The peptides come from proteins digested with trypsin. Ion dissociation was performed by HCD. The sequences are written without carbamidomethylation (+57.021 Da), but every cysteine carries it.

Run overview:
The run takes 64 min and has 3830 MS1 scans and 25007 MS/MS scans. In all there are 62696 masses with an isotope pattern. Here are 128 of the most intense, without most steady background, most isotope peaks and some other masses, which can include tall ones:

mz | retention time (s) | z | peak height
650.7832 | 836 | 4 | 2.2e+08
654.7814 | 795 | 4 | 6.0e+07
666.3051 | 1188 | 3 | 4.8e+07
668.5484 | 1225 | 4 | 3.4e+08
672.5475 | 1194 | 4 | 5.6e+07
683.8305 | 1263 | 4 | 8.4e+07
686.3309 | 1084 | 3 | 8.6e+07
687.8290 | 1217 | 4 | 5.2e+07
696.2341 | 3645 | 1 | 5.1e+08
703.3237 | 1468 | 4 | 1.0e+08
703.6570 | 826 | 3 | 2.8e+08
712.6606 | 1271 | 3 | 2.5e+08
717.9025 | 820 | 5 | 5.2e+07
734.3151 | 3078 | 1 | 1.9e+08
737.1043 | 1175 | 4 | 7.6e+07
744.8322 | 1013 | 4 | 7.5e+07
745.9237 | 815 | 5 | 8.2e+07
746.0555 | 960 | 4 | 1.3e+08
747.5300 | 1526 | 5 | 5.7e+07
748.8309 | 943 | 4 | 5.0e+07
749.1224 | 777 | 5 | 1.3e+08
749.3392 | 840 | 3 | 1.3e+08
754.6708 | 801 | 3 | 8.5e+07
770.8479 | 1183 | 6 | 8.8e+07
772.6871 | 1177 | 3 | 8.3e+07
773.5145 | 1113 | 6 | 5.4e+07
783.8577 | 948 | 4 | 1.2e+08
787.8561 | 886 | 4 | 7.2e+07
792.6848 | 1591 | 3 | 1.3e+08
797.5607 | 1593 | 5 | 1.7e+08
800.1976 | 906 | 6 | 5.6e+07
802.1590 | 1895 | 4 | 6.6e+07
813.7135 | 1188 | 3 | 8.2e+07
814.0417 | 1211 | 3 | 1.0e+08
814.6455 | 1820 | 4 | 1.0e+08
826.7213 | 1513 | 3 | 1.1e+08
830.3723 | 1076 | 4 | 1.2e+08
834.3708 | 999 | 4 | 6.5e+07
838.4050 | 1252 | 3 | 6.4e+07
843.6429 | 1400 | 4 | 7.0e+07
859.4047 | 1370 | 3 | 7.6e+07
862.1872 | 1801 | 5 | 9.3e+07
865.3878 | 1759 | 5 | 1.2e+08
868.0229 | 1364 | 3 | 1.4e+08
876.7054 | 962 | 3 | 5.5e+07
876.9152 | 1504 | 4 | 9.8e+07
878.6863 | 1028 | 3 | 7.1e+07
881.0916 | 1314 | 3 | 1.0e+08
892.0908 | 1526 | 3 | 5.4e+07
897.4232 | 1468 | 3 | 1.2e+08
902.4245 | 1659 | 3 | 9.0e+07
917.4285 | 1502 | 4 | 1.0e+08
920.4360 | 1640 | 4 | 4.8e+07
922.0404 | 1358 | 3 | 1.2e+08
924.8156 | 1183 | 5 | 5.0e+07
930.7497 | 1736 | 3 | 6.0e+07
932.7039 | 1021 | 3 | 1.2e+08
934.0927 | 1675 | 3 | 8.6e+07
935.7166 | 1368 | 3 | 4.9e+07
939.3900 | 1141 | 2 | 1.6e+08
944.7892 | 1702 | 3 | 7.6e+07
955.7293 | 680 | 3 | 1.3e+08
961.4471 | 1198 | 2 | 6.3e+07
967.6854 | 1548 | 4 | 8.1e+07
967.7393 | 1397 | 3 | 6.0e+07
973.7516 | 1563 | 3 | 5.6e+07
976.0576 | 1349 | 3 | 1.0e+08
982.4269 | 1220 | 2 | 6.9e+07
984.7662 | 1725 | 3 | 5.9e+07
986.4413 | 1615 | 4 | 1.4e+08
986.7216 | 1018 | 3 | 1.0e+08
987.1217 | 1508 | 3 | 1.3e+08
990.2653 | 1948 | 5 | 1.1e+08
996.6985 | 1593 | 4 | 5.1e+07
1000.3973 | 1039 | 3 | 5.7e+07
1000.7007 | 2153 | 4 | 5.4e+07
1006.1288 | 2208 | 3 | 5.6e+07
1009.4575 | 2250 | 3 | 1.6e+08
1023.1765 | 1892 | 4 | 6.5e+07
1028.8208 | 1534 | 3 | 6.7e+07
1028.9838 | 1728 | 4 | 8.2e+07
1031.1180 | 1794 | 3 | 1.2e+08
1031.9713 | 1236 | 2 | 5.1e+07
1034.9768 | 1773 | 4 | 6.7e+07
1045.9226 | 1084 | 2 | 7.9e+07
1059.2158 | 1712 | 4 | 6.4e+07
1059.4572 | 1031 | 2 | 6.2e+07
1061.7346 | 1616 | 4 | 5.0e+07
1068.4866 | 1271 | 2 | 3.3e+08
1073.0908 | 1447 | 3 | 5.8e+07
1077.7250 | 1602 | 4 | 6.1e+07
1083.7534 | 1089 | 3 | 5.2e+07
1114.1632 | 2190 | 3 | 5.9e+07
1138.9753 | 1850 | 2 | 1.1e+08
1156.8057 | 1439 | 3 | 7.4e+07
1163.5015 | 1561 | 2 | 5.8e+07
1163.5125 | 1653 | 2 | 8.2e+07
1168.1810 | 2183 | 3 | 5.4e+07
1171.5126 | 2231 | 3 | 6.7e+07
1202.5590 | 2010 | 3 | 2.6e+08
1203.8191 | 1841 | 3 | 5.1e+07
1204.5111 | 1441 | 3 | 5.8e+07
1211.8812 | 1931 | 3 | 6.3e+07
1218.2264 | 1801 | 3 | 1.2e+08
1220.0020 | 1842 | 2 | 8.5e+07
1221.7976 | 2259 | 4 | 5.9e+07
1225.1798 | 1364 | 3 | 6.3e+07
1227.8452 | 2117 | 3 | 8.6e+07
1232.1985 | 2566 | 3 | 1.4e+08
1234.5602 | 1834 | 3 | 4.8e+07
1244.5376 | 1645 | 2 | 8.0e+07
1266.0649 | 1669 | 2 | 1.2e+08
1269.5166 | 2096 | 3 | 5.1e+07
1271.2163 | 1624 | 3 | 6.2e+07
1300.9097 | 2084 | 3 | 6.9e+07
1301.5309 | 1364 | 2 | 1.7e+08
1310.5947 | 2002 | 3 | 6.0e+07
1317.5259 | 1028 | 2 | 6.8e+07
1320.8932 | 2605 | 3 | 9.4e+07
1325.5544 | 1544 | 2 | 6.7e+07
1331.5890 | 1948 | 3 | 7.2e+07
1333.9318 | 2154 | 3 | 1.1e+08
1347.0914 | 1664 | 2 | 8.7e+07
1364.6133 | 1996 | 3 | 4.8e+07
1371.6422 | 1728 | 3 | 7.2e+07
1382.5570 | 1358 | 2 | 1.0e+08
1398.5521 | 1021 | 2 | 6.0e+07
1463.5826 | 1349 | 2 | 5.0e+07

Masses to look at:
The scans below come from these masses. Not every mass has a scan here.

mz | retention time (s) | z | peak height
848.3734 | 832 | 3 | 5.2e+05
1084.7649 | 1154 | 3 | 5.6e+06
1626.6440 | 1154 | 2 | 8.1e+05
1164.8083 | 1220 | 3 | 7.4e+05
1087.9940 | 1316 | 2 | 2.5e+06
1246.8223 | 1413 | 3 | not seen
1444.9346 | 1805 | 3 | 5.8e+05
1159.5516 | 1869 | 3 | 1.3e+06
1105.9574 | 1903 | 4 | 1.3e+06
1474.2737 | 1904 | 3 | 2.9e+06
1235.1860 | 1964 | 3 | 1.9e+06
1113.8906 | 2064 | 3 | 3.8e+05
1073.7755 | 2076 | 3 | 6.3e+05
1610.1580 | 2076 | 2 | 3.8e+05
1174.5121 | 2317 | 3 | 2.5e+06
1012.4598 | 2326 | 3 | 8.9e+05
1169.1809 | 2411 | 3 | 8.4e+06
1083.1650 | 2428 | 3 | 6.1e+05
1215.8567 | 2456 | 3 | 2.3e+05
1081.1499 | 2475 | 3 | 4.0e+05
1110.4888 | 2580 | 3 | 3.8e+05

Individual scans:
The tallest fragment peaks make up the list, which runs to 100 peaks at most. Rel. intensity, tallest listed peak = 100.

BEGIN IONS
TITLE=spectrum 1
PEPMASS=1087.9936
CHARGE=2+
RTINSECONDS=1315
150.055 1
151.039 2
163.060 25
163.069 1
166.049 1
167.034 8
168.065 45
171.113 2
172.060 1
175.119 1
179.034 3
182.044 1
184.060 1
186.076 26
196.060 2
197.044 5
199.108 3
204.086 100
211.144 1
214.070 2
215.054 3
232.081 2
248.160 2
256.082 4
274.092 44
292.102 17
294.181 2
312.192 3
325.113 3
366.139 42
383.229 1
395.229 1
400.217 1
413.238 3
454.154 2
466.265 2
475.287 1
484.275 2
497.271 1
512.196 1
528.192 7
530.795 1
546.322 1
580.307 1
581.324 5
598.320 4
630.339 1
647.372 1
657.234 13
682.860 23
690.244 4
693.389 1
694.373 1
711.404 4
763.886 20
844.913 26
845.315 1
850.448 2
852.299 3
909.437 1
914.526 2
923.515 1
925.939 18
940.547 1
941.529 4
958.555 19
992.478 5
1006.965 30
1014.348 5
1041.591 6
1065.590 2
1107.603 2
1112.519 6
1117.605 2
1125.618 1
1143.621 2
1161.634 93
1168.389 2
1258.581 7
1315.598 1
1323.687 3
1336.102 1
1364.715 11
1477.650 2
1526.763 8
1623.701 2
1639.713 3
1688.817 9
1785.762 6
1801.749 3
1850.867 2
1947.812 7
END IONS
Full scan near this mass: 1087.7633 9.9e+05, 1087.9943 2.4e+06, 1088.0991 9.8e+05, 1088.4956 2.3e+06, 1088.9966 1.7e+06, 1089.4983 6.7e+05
Plausible peptides:
#1 TPLTANITK plus an N-glycan near 1216 Da; its composition is open - 90%
Explained peaks: 168.07 = HexNAc-2H2O; 171.11 = a2; 186.08 = HexNAc-H2O; 199.11 = b2; 204.09 = HexNAc; 211.14 = internal-PL; 248.16 = y2; 294.18 = b3-H2O; 312.19 = b3; 366.14 = HexHexNAc; 383.23 = internal-PLTA; 395.23 = b4-H2O; 400.22 = internal-LTAN; 413.24 = b4; 466.27 = b5-H2O; 475.29 = y4; 484.28 = b5; 497.27 = internal-PLTAN; 528.19 = Hex2HexNAc; 546.32 = y5; 580.31 = b6-H2O; 581.32 = Y1^2; 598.32 = b6; 630.34 = y6-NH3; 647.37 = y6; 682.86 = Y2^2; 693.39 = b7-H2O; 694.37 = b7-NH3; 711.40 = b7; 763.89 = Y3^2; 844.91 = Y4^2; 925.94 = Y5^2; 958.56 = Y0; 1161.63 = Y1; 1364.72 = Y2; 1526.76 = Y3; 1688.82 = Y4; 1850.87 = Y5

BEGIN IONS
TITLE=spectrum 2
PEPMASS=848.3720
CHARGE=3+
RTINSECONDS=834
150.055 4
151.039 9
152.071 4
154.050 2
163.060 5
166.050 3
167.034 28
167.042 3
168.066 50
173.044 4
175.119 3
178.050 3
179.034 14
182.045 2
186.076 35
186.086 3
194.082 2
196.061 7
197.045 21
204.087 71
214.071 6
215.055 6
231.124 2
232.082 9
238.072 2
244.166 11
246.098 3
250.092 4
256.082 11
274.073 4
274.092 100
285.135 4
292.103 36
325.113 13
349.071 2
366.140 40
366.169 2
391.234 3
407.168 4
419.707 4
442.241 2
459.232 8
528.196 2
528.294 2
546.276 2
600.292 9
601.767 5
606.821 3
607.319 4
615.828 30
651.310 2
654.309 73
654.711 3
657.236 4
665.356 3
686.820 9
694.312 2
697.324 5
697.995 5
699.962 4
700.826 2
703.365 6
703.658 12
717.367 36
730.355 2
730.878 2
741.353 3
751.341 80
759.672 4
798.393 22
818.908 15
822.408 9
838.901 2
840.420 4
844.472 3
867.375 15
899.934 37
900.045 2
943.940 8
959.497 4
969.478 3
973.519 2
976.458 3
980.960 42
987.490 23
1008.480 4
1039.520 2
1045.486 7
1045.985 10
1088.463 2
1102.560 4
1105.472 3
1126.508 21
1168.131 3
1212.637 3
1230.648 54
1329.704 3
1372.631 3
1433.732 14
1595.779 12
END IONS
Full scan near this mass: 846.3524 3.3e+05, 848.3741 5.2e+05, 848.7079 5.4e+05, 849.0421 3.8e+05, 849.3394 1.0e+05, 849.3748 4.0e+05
Plausible peptides:
#1 KEESTKHFPK and O-linked sugar of composition HexNAc2Hex2NeuAc2 (+1312.455 Da), position not fixed by the fragments - 90%
Explained peaks: 168.07 = HexNAc-2H2O; 186.08 = HexNAc-H2O; 204.09 = HexNAc; 244.17 = y2; 274.09 = NeuAc-H2O; 285.14 = internal-HF; 292.10 = NeuAc; 366.14 = HexHexNAc; 391.23 = y3; 528.20 = Hex2HexNAc; 528.29 = y4; 615.83 = Y0^2; 657.24 = HexHexNAcNeuAc; 703.37 = b6; 717.37 = Y1^2; 822.41 = b7-H2O; 840.42 = b7; 844.47 = y7; 959.50 = a8; 969.48 = b8-H2O; 973.52 = y8; 987.49 = b8; 1102.56 = y9; 1230.65 = Y0; 1433.73 = Y1

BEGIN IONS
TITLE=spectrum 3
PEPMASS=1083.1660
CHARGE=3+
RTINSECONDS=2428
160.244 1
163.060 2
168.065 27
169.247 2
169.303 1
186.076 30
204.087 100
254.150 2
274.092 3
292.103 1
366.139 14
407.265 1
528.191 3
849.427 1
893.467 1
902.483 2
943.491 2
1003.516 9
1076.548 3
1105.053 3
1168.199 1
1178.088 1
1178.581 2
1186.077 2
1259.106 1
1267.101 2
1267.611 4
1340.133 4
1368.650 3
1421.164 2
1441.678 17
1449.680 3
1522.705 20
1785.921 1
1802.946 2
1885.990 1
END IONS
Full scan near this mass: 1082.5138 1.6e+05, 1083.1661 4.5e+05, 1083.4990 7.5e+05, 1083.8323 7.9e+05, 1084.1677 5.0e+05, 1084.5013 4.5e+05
Plausible peptides:
#1 LSALDNLLNHSSMFLK carrying about 1445 Da of N-glycan of unsettled composition - 90%
Explained peaks: 168.07 = HexNAc-2H2O; 186.08 = HexNAc-H2O; 204.09 = HexNAc; 254.15 = b3-H2O; 366.14 = HexHexNAc; 407.27 = y3; 528.19 = Hex2HexNAc; 849.43 = y7; 1003.52 = Y1^2; 1076.55 = y9; 1105.05 = Y2^2; 1178.09 = Y2+Fuc^2; 1178.58 = Y2+Fuc^2+i; 1186.08 = Y3^2; 1267.10 = Y4^2; 1267.61 = Y4^2+i; 1802.95 = Y0

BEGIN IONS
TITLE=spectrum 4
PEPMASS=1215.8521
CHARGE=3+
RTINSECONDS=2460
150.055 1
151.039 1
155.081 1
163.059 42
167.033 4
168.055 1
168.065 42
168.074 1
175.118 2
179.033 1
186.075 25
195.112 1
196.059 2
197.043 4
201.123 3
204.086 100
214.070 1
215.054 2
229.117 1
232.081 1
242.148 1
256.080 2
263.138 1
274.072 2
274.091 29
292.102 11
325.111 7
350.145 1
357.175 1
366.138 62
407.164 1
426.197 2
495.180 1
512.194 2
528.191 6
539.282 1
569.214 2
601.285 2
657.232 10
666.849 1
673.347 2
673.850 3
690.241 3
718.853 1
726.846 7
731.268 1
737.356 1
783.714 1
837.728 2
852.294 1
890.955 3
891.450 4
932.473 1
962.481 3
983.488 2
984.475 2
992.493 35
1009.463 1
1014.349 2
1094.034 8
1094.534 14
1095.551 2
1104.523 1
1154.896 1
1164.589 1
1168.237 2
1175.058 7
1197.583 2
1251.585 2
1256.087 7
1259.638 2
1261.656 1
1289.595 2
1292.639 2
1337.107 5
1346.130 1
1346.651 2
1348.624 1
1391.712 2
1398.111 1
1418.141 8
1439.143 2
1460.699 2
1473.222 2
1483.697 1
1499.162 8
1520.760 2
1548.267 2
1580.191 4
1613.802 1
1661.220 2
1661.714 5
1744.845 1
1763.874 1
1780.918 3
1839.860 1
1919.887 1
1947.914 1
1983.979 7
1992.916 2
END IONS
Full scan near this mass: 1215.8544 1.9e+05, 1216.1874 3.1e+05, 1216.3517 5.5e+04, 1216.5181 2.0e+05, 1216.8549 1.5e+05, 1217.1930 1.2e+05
Plausible peptides:
#1 DLQSLEDILHQVENK plus an N-glycan near 1865 Da; its composition is open - 90%
Explained peaks: 168.07 = HexNAc-2H2O; 186.08 = HexNAc-H2O; 201.12 = a2; 204.09 = HexNAc; 229.12 = b2; 242.15 = internal-LQ; 357.18 = b3; 366.14 = HexHexNAc; 426.20 = b4-H2O; 528.19 = Hex2HexNAc; 539.28 = b5-H2O; 737.36 = y6-NH3; 783.71 = Y3^3; 837.73 = Y4^3; 890.96 = Y0^2; 891.45 = Y0^2+i; 992.49 = Y1^2; 1094.03 = Y2^2; 1094.53 = Y2^2+i; 1164.59 = b10; 1175.06 = Y3^2; 1256.09 = Y4^2; 1292.64 = b11; 1337.11 = Y5^2; 1391.71 = b12; 1520.76 = b13; 1780.92 = Y0; 1983.98 = Y1

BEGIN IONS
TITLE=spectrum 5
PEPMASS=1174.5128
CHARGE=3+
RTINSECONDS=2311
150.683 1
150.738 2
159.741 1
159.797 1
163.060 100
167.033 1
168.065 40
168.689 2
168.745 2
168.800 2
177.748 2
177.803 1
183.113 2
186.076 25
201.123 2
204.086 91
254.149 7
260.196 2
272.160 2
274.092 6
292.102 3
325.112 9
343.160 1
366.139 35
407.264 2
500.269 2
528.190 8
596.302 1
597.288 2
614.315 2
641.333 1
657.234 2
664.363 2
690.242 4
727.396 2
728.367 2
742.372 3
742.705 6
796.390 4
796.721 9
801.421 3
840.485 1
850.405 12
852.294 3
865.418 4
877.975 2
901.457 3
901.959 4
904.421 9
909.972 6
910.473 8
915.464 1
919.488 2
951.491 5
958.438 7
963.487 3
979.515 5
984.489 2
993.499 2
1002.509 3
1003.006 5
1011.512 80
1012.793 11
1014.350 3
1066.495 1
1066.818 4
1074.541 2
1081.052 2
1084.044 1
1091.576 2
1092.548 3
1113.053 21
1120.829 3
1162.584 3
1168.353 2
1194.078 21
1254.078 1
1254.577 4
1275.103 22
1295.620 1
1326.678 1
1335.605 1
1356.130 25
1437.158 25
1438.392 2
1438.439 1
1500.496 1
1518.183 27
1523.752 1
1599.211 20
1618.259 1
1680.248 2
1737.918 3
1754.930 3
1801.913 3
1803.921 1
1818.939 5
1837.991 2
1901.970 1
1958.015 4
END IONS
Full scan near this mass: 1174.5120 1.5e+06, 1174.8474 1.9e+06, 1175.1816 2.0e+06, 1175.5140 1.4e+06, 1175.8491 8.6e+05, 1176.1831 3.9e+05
Plausible peptides:
#1 LSALDNLLNHSSM(ox)FLK with an N-glycan of about 1703 Da, composition not settled - 90%
Explained peaks: 168.07 = HexNAc-2H2O; 183.11 = b2-H2O; 186.08 = HexNAc-H2O; 201.12 = b2; 204.09 = HexNAc; 254.15 = b3-H2O; 260.20 = y2; 272.16 = b3; 343.16 = internal-LDN; 366.14 = HexHexNAc; 407.26 = y3; 500.27 = b5; 528.19 = Hex2HexNAc; 596.30 = b6-H2O; 597.29 = b6-NH3; 614.32 = b6; 641.33 = y5; 664.36 = y6-CH4SO; 727.40 = b7; 728.37 = y6; 742.37 = Y2^3; 742.71 = Y2^3+i; 796.39 = Y3^3; 796.72 = Y3^3+i; 801.42 = y7-CH4SO; 840.49 = b8; 850.41 = Y4^3; 865.42 = y7; 904.42 = Y5^3; 909.97 = Y0^2; 910.47 = Y0^2+i; 915.46 = y8-CH4SO; 1011.51 = Y1^2; 1074.54 = b10-NH3; 1091.58 = b10; 1092.55 = y9; 1113.05 = Y2^2; 1194.08 = Y3^2; 1275.10 = Y4^2; 1356.13 = Y5^2; 1818.94 = Y0

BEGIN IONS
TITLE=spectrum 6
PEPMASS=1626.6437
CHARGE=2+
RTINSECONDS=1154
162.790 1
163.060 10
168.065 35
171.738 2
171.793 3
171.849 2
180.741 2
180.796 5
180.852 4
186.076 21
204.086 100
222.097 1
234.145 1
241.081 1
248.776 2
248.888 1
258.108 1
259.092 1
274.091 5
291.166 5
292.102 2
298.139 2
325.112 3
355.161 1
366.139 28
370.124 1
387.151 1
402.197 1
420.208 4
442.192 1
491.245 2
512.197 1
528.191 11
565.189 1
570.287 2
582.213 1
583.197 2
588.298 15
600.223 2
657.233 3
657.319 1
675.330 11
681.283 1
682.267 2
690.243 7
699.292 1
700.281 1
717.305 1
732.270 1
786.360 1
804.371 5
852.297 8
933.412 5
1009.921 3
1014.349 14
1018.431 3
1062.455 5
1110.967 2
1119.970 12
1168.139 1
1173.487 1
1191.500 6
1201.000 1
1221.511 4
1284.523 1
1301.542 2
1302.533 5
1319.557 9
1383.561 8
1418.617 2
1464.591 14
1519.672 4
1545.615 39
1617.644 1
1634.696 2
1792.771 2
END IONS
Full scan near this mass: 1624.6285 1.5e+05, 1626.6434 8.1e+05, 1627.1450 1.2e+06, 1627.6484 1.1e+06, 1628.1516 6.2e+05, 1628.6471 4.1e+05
Plausible peptides:
#1 ENGTDTVQEEEESPAEGSK carrying about 1216 Da of N-glycan of unsettled composition - 90%
Explained peaks: 168.07 = HexNAc-2H2O; 186.08 = HexNAc-H2O; 204.09 = HexNAc; 234.15 = y2; 241.08 = internal-EE-H2O; 258.11 = internal-QE; 259.09 = internal-EE; 291.17 = y3; 298.14 = internal-PAE; 355.16 = internal-PAEG; 366.14 = HexHexNAc; 387.15 = internal-QEE; 402.20 = y4-H2O; 420.21 = y4; 442.19 = internal-PAEGS; 491.25 = y5; 528.19 = Hex2HexNAc; 570.29 = y6-H2O; 588.30 = y6; 600.22 = b6-H2O; 657.32 = y7-H2O; 675.33 = y7; 699.29 = b7-H2O; 700.28 = b7-NH3; 717.31 = b7; 786.36 = y8-H2O; 804.37 = y8; 933.41 = y9; 1018.43 = Y0^2; 1062.46 = y10; 1119.97 = Y1^2; 1173.49 = y11-H2O; 1191.50 = y11; 1221.51 = Y2^2; 1301.54 = y12-H2O; 1302.53 = y12-NH3; 1319.56 = y12; 1383.56 = Y4^2; 1418.62 = y13; 1464.59 = Y5^2; 1519.67 = y14; 1545.62 = b14; 1634.70 = y15; 1792.77 = y17

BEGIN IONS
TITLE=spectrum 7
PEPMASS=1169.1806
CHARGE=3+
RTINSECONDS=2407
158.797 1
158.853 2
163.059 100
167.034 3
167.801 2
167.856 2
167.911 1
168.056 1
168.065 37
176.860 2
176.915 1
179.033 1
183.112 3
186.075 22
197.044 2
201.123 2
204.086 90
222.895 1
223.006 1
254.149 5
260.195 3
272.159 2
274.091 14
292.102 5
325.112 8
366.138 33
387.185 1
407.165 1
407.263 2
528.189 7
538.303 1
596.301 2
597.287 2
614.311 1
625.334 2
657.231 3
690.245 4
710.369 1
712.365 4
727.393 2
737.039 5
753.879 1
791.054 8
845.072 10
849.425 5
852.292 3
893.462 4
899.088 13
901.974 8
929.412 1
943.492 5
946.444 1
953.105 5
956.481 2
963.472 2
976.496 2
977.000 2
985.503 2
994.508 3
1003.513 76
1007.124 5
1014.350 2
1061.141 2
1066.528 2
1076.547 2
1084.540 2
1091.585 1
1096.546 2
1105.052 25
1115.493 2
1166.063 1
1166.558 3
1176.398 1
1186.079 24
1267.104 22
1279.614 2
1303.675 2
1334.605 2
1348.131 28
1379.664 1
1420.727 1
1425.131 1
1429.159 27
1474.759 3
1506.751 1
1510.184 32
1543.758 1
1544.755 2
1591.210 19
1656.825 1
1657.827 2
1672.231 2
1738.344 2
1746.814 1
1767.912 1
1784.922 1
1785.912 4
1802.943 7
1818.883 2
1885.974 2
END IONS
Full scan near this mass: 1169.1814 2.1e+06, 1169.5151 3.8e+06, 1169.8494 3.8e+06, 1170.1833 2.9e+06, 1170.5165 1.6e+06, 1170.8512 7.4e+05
Plausible peptides:
#1 LSALDNLLNHSSMFLK plus an N-glycan near 1703 Da; its composition is open - 90%
Explained peaks: 168.07 = HexNAc-2H2O; 183.11 = b2-H2O; 186.08 = HexNAc-H2O; 201.12 = b2; 204.09 = HexNAc; 254.15 = b3-H2O; 260.20 = y2; 272.16 = b3; 366.14 = HexHexNAc; 387.19 = internal-SALD; 407.26 = y3; 528.19 = Hex2HexNAc; 538.30 = y4; 596.30 = b6-H2O; 597.29 = b6-NH3; 614.31 = b6; 625.33 = y5; 710.37 = b7-NH3; 712.37 = y6; 727.39 = b7; 737.04 = Y2^3; 791.05 = Y3^3; 845.07 = Y4^3; 849.43 = y7; 899.09 = Y5^3; 901.97 = Y0^2; 946.44 = y8-NH3; 963.47 = y8; 1003.51 = Y1^2; 1076.55 = y9; 1091.59 = b10; 1105.05 = Y2^2; 1186.08 = Y3^2; 1267.10 = Y4^2; 1303.68 = y11; 1348.13 = Y5^2; 1379.66 = b13-NH3; 1543.76 = b14; 1544.76 = b14+i; 1656.83 = b15; 1657.83 = b15+i; 1802.94 = Y0

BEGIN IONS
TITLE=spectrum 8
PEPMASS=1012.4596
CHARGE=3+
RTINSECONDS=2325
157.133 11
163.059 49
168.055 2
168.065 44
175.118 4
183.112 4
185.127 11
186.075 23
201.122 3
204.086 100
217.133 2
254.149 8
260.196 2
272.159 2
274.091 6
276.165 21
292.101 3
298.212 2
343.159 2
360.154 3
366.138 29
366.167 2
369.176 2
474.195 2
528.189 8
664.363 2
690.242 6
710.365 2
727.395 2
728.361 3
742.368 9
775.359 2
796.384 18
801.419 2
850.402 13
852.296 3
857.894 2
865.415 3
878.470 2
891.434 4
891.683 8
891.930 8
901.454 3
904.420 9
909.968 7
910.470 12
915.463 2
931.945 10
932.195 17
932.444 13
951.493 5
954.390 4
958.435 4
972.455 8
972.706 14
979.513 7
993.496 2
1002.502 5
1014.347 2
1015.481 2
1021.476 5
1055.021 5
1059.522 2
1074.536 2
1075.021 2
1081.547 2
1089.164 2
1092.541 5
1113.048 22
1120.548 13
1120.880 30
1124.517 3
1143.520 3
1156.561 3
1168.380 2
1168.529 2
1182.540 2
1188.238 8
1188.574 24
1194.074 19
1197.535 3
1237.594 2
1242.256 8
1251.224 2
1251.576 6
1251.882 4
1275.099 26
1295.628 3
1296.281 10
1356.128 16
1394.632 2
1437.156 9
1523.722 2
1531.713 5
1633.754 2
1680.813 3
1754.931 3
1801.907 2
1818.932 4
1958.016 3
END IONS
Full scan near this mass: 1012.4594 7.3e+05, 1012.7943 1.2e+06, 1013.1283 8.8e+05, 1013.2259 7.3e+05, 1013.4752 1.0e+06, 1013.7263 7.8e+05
Plausible peptides:
#1 LSALDNLLNHSSM(ox)FLK with an N-glycan of about 1216 Da, composition not settled - 90%
Explained peaks: 157.13 = internal-AL-CO; 168.07 = HexNAc-2H2O; 183.11 = b2-H2O; 185.13 = internal-AL; 186.08 = HexNAc-H2O; 201.12 = b2; 204.09 = HexNAc; 254.15 = b3-H2O; 260.20 = y2; 272.16 = b3; 343.16 = internal-LDN; 366.14 = HexHexNAc; 528.19 = Hex2HexNAc; 664.36 = y6-CH4SO; 710.37 = b7-NH3; 727.40 = b7; 728.36 = y6; 742.37 = Y2^3; 796.38 = Y3^3; 801.42 = y7-CH4SO; 850.40 = Y4^3; 865.42 = y7; 904.42 = Y5^3; 909.97 = Y0^2; 910.47 = Y0^2+i; 915.46 = y8-CH4SO; 1074.54 = y9-H2O; 1092.54 = y9; 1113.05 = Y2^2; 1194.07 = Y3^2; 1275.10 = Y4^2; 1356.13 = Y5^2; 1818.93 = Y0

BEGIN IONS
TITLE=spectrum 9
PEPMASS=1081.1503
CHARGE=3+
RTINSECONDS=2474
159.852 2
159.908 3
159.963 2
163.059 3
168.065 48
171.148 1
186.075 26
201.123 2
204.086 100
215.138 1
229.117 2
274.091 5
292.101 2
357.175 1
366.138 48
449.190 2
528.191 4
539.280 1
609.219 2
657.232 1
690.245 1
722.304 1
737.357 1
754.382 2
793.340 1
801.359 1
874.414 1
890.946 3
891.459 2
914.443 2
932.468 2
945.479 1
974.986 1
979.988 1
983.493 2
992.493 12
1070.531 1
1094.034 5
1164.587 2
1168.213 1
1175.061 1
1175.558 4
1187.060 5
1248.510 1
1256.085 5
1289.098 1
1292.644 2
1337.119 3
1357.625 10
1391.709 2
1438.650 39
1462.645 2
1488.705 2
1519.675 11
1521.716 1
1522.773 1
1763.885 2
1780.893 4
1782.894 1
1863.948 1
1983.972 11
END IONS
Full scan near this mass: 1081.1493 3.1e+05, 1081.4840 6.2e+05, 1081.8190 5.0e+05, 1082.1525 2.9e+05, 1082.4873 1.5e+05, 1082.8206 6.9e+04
Plausible peptides:
#1 DLQSLEDILHQVENK with an N-glycan of about 1461 Da, composition not settled - 90%
Explained peaks: 168.07 = HexNAc-2H2O; 186.08 = HexNAc-H2O; 201.12 = a2; 204.09 = HexNAc; 229.12 = b2; 357.18 = b3; 366.14 = HexHexNAc; 528.19 = Hex2HexNAc; 539.28 = b5-H2O; 737.36 = y6-NH3; 754.38 = y6; 801.36 = b7; 890.95 = Y0^2; 914.44 = b8; 992.49 = Y1^2; 1094.03 = Y2^2; 1164.59 = b10; 1175.06 = Y3^2; 1256.09 = Y4^2; 1292.64 = b11; 1337.12 = Y5^2; 1391.71 = b12; 1780.89 = Y0; 1983.97 = Y1

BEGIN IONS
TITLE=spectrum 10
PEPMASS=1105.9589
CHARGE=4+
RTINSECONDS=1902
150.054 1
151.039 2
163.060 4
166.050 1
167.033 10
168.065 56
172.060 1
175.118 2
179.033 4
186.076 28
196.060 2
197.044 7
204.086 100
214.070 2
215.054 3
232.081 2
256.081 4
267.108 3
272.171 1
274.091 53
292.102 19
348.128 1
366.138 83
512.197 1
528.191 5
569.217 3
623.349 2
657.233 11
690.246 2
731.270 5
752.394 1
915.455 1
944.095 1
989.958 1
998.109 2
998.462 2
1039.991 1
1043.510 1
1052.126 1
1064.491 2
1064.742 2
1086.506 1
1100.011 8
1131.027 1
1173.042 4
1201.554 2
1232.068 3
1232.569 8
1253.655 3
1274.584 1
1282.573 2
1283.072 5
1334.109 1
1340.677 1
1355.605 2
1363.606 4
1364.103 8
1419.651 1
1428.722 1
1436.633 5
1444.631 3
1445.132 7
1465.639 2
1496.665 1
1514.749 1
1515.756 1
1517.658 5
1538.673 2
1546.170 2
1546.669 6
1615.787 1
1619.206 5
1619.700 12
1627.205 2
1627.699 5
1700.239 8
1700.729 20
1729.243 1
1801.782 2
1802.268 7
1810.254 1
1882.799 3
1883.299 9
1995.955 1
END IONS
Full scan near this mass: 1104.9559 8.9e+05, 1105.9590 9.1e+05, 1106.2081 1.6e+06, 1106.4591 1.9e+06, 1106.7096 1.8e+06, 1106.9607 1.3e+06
Plausible peptides:
#1 HEN(HexNAc5Hex6Fuc1NeuAc1)TSSSPIQYEFSLTR - 90%
Explained peaks: 168.07 = HexNAc-2H2O; 175.12 = y1; 186.08 = HexNAc-H2O; 204.09 = HexNAc; 267.11 = b2; 274.09 = NeuAc-H2O; 292.10 = NeuAc; 366.14 = HexHexNAc; 512.20 = HexHexNAcFuc; 528.19 = Hex2HexNAc; 623.35 = y5; 657.23 = HexHexNAcNeuAc; 752.39 = y6; 915.46 = y7; 998.46 = Y0^2; 1043.51 = y8; 1100.01 = Y1^2; 1173.04 = Y1+Fuc^2; 1201.55 = Y2^2; 1253.66 = y10; 1274.58 = Y2+Fuc^2; 1282.57 = Y3^2; 1283.07 = Y3^2+i; 1340.68 = y11; 1355.61 = b12-H2O; 1363.61 = Y4^2; 1364.10 = Y4^2+i; 1444.63 = Y5^2; 1445.13 = Y5^2+i; 1514.75 = y13; 1515.76 = y13+i; 1615.79 = y14; 1995.96 = Y0

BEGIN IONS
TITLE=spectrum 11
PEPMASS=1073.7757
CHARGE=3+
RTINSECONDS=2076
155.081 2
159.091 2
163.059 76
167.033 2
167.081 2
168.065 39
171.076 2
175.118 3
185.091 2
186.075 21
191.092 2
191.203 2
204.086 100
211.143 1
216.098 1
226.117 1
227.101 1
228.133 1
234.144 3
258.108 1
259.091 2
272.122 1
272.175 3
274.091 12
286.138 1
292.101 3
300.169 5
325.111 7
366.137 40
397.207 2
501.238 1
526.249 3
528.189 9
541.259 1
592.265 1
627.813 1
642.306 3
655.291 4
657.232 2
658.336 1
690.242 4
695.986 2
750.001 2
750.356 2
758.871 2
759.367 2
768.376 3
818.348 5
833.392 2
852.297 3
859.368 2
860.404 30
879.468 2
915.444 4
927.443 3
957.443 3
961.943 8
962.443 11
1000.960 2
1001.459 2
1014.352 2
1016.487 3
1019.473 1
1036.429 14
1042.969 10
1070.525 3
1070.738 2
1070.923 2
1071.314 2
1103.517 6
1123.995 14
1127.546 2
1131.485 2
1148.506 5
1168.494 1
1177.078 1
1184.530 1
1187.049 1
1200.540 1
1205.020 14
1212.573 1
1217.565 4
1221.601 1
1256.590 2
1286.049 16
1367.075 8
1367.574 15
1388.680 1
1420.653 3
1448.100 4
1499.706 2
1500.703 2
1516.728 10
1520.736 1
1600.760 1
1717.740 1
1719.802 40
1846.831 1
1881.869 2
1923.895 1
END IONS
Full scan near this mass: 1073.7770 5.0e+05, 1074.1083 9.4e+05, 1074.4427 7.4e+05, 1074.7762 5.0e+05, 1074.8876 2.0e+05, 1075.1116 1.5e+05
Plausible peptides:
#1 LWNSTFLEEYSK plus an N-glycan near 1703 Da; its composition is open - 90%
Explained peaks: 159.09 = imm. W; 168.07 = HexNAc-2H2O; 186.08 = HexNAc-H2O; 204.09 = HexNAc; 234.14 = y2; 259.09 = internal-EE; 272.18 = a2; 300.17 = b2; 366.14 = HexHexNAc; 397.21 = y3; 526.25 = y4; 528.19 = Hex2HexNAc; 655.29 = y5; 758.87 = Y0^2; 759.37 = Y0^2+i; 768.38 = y6; 860.40 = Y1^2; 915.44 = y7; 961.94 = Y2^2; 962.44 = Y2^2+i; 1016.49 = y8; 1042.97 = Y3^2; 1103.52 = y9; 1124.00 = Y4^2; 1200.54 = y10-NH3; 1205.02 = Y5^2; 1217.57 = y10; 1516.73 = Y0; 1719.80 = Y1

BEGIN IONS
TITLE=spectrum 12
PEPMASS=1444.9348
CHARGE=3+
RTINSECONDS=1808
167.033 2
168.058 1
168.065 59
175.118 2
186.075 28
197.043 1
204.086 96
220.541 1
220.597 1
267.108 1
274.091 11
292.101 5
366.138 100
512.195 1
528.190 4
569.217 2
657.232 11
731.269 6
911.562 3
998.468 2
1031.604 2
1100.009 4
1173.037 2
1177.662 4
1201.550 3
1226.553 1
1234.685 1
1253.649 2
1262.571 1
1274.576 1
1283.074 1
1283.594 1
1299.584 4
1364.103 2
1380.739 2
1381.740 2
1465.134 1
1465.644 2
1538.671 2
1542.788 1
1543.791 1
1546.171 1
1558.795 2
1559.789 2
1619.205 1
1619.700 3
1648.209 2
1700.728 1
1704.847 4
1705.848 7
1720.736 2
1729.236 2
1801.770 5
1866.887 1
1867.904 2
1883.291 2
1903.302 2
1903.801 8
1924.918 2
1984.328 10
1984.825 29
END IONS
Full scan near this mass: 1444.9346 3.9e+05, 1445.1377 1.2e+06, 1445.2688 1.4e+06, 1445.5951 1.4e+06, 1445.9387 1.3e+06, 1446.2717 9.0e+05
Plausible peptides: unknown

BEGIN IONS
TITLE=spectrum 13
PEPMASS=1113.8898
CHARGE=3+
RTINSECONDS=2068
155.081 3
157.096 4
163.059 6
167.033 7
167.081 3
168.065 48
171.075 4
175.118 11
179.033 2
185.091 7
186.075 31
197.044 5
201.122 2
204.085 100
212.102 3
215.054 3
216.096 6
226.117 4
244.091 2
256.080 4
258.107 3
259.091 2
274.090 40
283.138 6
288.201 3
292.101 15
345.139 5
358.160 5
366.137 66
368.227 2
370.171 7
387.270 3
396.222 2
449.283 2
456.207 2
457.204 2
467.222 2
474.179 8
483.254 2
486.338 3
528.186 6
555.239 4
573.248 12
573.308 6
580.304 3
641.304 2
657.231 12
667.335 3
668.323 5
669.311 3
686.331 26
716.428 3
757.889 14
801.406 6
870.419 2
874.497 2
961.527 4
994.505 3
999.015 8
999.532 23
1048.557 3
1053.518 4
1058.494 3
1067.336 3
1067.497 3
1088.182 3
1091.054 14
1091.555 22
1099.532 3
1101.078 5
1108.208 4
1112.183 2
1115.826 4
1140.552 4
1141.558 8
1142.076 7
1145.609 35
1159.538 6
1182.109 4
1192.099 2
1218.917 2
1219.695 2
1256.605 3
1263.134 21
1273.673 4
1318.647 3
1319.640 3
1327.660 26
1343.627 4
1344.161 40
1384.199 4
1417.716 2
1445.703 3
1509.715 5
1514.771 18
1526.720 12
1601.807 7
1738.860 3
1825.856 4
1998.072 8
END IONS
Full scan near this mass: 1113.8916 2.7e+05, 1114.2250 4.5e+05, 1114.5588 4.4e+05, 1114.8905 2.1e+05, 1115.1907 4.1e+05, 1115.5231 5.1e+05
Plausible peptides:
#1 SQEEVLPSSTTPSPGGALSPSGQPSSSATEVVLR - 99%
Explained peaks: 175.12 = y1; 212.10 = internal-PGG; 216.10 = b2; 283.14 = internal-GQP; 288.20 = y2; 345.14 = b3; 358.16 = internal-EEV; 370.17 = internal-PSGQ; 387.27 = y3; 396.22 = internal-PGGAL; 467.22 = internal-PSGQP; 474.18 = b4; 483.25 = internal-PGGALS; 486.34 = y4; 555.24 = b5-H2O; 573.25 = b5; 573.31 = y11^2; 668.32 = b6-H2O; 669.31 = b6-NH3; 686.33 = b6; 716.43 = y6; 757.89 = y15^2; 801.41 = y16^2; 870.42 = b8; 874.50 = y8; 961.53 = y9; 999.02 = y21^2; 1048.56 = y10; 1058.49 = b10; 1091.05 = y23^2; 1091.56 = y23^2+i; 1108.21 = prec-NH3^3; 1145.61 = y11; 1159.54 = b11; 1192.10 = y25^2; 1273.67 = y12; 1318.65 = y28-H2O^2; 1327.66 = y28^2; 1343.63 = b13; 1384.20 = y29^2; 1417.72 = y14; 1514.77 = y15; 1601.81 = y16; 1825.86 = b19

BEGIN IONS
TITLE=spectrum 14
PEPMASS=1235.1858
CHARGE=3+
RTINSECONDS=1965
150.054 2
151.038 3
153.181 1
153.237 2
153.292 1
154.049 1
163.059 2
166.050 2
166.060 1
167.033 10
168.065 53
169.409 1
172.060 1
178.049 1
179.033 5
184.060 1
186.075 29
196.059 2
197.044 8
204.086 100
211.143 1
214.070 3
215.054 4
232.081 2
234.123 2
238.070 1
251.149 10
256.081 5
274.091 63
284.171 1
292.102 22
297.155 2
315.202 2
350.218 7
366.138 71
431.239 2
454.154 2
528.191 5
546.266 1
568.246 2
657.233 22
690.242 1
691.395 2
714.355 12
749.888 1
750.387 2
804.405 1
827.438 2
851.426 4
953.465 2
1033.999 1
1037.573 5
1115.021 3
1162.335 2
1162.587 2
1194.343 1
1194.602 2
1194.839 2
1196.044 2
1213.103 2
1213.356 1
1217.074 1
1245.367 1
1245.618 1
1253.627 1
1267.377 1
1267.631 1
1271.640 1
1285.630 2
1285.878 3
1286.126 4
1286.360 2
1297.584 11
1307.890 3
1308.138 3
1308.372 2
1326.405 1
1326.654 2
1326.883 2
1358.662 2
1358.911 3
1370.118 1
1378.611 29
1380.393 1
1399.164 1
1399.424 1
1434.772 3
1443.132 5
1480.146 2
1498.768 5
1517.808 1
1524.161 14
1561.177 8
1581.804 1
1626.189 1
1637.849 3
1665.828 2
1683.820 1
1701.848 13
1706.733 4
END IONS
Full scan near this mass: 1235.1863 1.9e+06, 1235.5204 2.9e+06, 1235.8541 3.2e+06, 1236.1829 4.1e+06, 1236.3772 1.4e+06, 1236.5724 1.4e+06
Plausible peptides:
#1 N(HexNAc4Hex5NeuAc2)LSM(ox)PLLPADFHK - 90%
Explained peaks: 168.07 = HexNAc-2H2O; 186.08 = HexNAc-H2O; 204.09 = HexNAc; 211.14 = internal-PL; 274.09 = NeuAc-H2O; 284.17 = y2; 292.10 = NeuAc; 297.16 = b3-H2O; 366.14 = HexHexNAc; 431.24 = y3; 528.19 = Hex2HexNAc; 546.27 = y4; 568.25 = internal-PADFH; 657.23 = HexHexNAcNeuAc; 714.36 = y6; 749.89 = Y0^2; 750.39 = Y0^2+i; 827.44 = y7; 851.43 = Y1^2; 1034.00 = Y3^2; 1037.57 = y9; 1115.02 = Y4^2; 1196.04 = Y5^2; 1253.63 = y11-H2O; 1271.64 = y11; 1498.77 = Y0; 1701.85 = Y1

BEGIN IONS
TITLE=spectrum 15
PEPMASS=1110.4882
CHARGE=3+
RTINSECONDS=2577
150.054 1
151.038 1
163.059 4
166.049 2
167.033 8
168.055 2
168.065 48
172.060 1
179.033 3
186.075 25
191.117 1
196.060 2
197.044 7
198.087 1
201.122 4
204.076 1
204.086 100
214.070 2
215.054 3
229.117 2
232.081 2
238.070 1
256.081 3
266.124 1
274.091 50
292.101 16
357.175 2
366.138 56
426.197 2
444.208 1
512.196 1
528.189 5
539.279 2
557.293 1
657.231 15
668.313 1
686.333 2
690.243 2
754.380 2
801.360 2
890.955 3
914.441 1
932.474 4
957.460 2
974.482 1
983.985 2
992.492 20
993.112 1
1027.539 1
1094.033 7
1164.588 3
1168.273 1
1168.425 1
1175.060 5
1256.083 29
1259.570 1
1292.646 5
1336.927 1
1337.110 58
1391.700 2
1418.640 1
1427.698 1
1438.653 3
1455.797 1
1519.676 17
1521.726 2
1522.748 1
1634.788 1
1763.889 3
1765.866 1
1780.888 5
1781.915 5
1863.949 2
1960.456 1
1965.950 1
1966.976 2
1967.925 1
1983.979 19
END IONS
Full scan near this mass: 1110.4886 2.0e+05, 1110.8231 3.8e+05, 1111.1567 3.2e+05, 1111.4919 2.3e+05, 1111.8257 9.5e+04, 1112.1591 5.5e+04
Plausible peptides:
#1 DLQSLEDILHQVENK with an N-glycan of about 1549 Da, composition not settled - 90%
Explained peaks: 168.07 = HexNAc-2H2O; 186.08 = HexNAc-H2O; 201.12 = a2; 204.09 = HexNAc; 229.12 = b2; 266.12 = internal-HQ; 274.09 = NeuAc-H2O; 292.10 = NeuAc; 357.18 = b3; 366.14 = HexHexNAc; 426.20 = b4-H2O; 444.21 = b4; 528.19 = Hex2HexNAc; 539.28 = b5-H2O; 557.29 = b5; 657.23 = HexHexNAcNeuAc; 686.33 = b6; 754.38 = y6; 801.36 = b7; 890.96 = Y0^2; 914.44 = b8; 992.49 = Y1^2; 1027.54 = b9; 1094.03 = Y2^2; 1164.59 = b10; 1175.06 = Y3^2; 1256.08 = Y4^2; 1292.65 = b11; 1337.11 = Y5^2; 1391.70 = b12; 1634.79 = b14; 1780.89 = Y0; 1983.98 = Y1

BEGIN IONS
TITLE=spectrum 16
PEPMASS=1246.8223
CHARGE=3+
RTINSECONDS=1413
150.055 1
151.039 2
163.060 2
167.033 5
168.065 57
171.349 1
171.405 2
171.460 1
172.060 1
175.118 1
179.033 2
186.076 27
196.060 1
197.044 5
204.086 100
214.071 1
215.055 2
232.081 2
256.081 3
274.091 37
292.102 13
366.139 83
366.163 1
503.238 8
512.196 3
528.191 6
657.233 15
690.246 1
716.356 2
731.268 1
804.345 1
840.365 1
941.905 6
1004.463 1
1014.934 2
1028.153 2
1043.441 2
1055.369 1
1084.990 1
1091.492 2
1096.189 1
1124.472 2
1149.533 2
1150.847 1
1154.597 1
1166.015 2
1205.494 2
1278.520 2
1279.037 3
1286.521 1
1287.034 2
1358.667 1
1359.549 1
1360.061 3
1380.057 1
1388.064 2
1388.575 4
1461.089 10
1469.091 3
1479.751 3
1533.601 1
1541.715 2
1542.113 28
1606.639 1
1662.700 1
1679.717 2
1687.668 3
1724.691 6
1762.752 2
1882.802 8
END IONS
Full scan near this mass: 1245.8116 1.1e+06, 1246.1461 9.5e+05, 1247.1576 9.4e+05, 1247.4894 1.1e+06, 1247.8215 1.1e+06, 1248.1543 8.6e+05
Plausible peptides: not identified

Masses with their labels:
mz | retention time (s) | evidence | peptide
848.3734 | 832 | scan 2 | KEESTKHFPK with O-linked sugar of composition HexNAc2Hex2NeuAc2 (+1312.455 Da); the site is not settled
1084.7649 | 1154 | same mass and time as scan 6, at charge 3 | ENGTDTVQEEEESPAEGSK plus an N-glycan near 1216 Da; its composition is open
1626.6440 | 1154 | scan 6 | ENGTDTVQEEEESPAEGSK plus an N-glycan near 1216 Da; its composition is open
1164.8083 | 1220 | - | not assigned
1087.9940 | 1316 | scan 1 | TPLTANITK with an N-glycan of about 1216 Da, composition not settled
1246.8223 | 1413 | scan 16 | not assigned
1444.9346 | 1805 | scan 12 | not assigned
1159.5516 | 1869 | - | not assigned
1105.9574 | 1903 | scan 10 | HEN(HexNAc5Hex6Fuc1NeuAc1)TSSSPIQYEFSLTR
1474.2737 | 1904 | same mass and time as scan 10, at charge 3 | HEN(HexNAc5Hex6Fuc1NeuAc1)TSSSPIQYEFSLTR
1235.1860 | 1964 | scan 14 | N(HexNAc4Hex5NeuAc2)LSM(ox)PLLPADFHK
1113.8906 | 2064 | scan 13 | SQEEVLPSSTTPSPGGALSPSGQPSSSATEVVLR
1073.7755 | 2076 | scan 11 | LWNSTFLEEYSK, glycosylated (about 1703 Da of glycan, composition uncertain)
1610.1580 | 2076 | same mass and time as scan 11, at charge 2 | LWNSTFLEEYSK carrying about 1703 Da of N-glycan of unsettled composition
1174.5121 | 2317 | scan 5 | LSALDNLLNHSSM(ox)FLK plus an N-glycan near 1703 Da; its composition is open
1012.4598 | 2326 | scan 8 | LSALDNLLNHSSM(ox)FLK, glycosylated (about 1216 Da of glycan, composition uncertain)
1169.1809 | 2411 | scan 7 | LSALDNLLNHSSMFLK, glycosylated (about 1703 Da of glycan, composition uncertain)
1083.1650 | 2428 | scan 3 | LSALDNLLNHSSMFLK carrying about 1445 Da of N-glycan of unsettled composition
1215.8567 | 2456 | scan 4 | DLQSLEDILHQVENK plus an N-glycan near 1865 Da; its composition is open
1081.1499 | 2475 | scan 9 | DLQSLEDILHQVENK, glycosylated (about 1461 Da of glycan, composition uncertain)
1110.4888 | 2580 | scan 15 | DLQSLEDILHQVENK with an N-glycan of about 1549 Da, composition not settled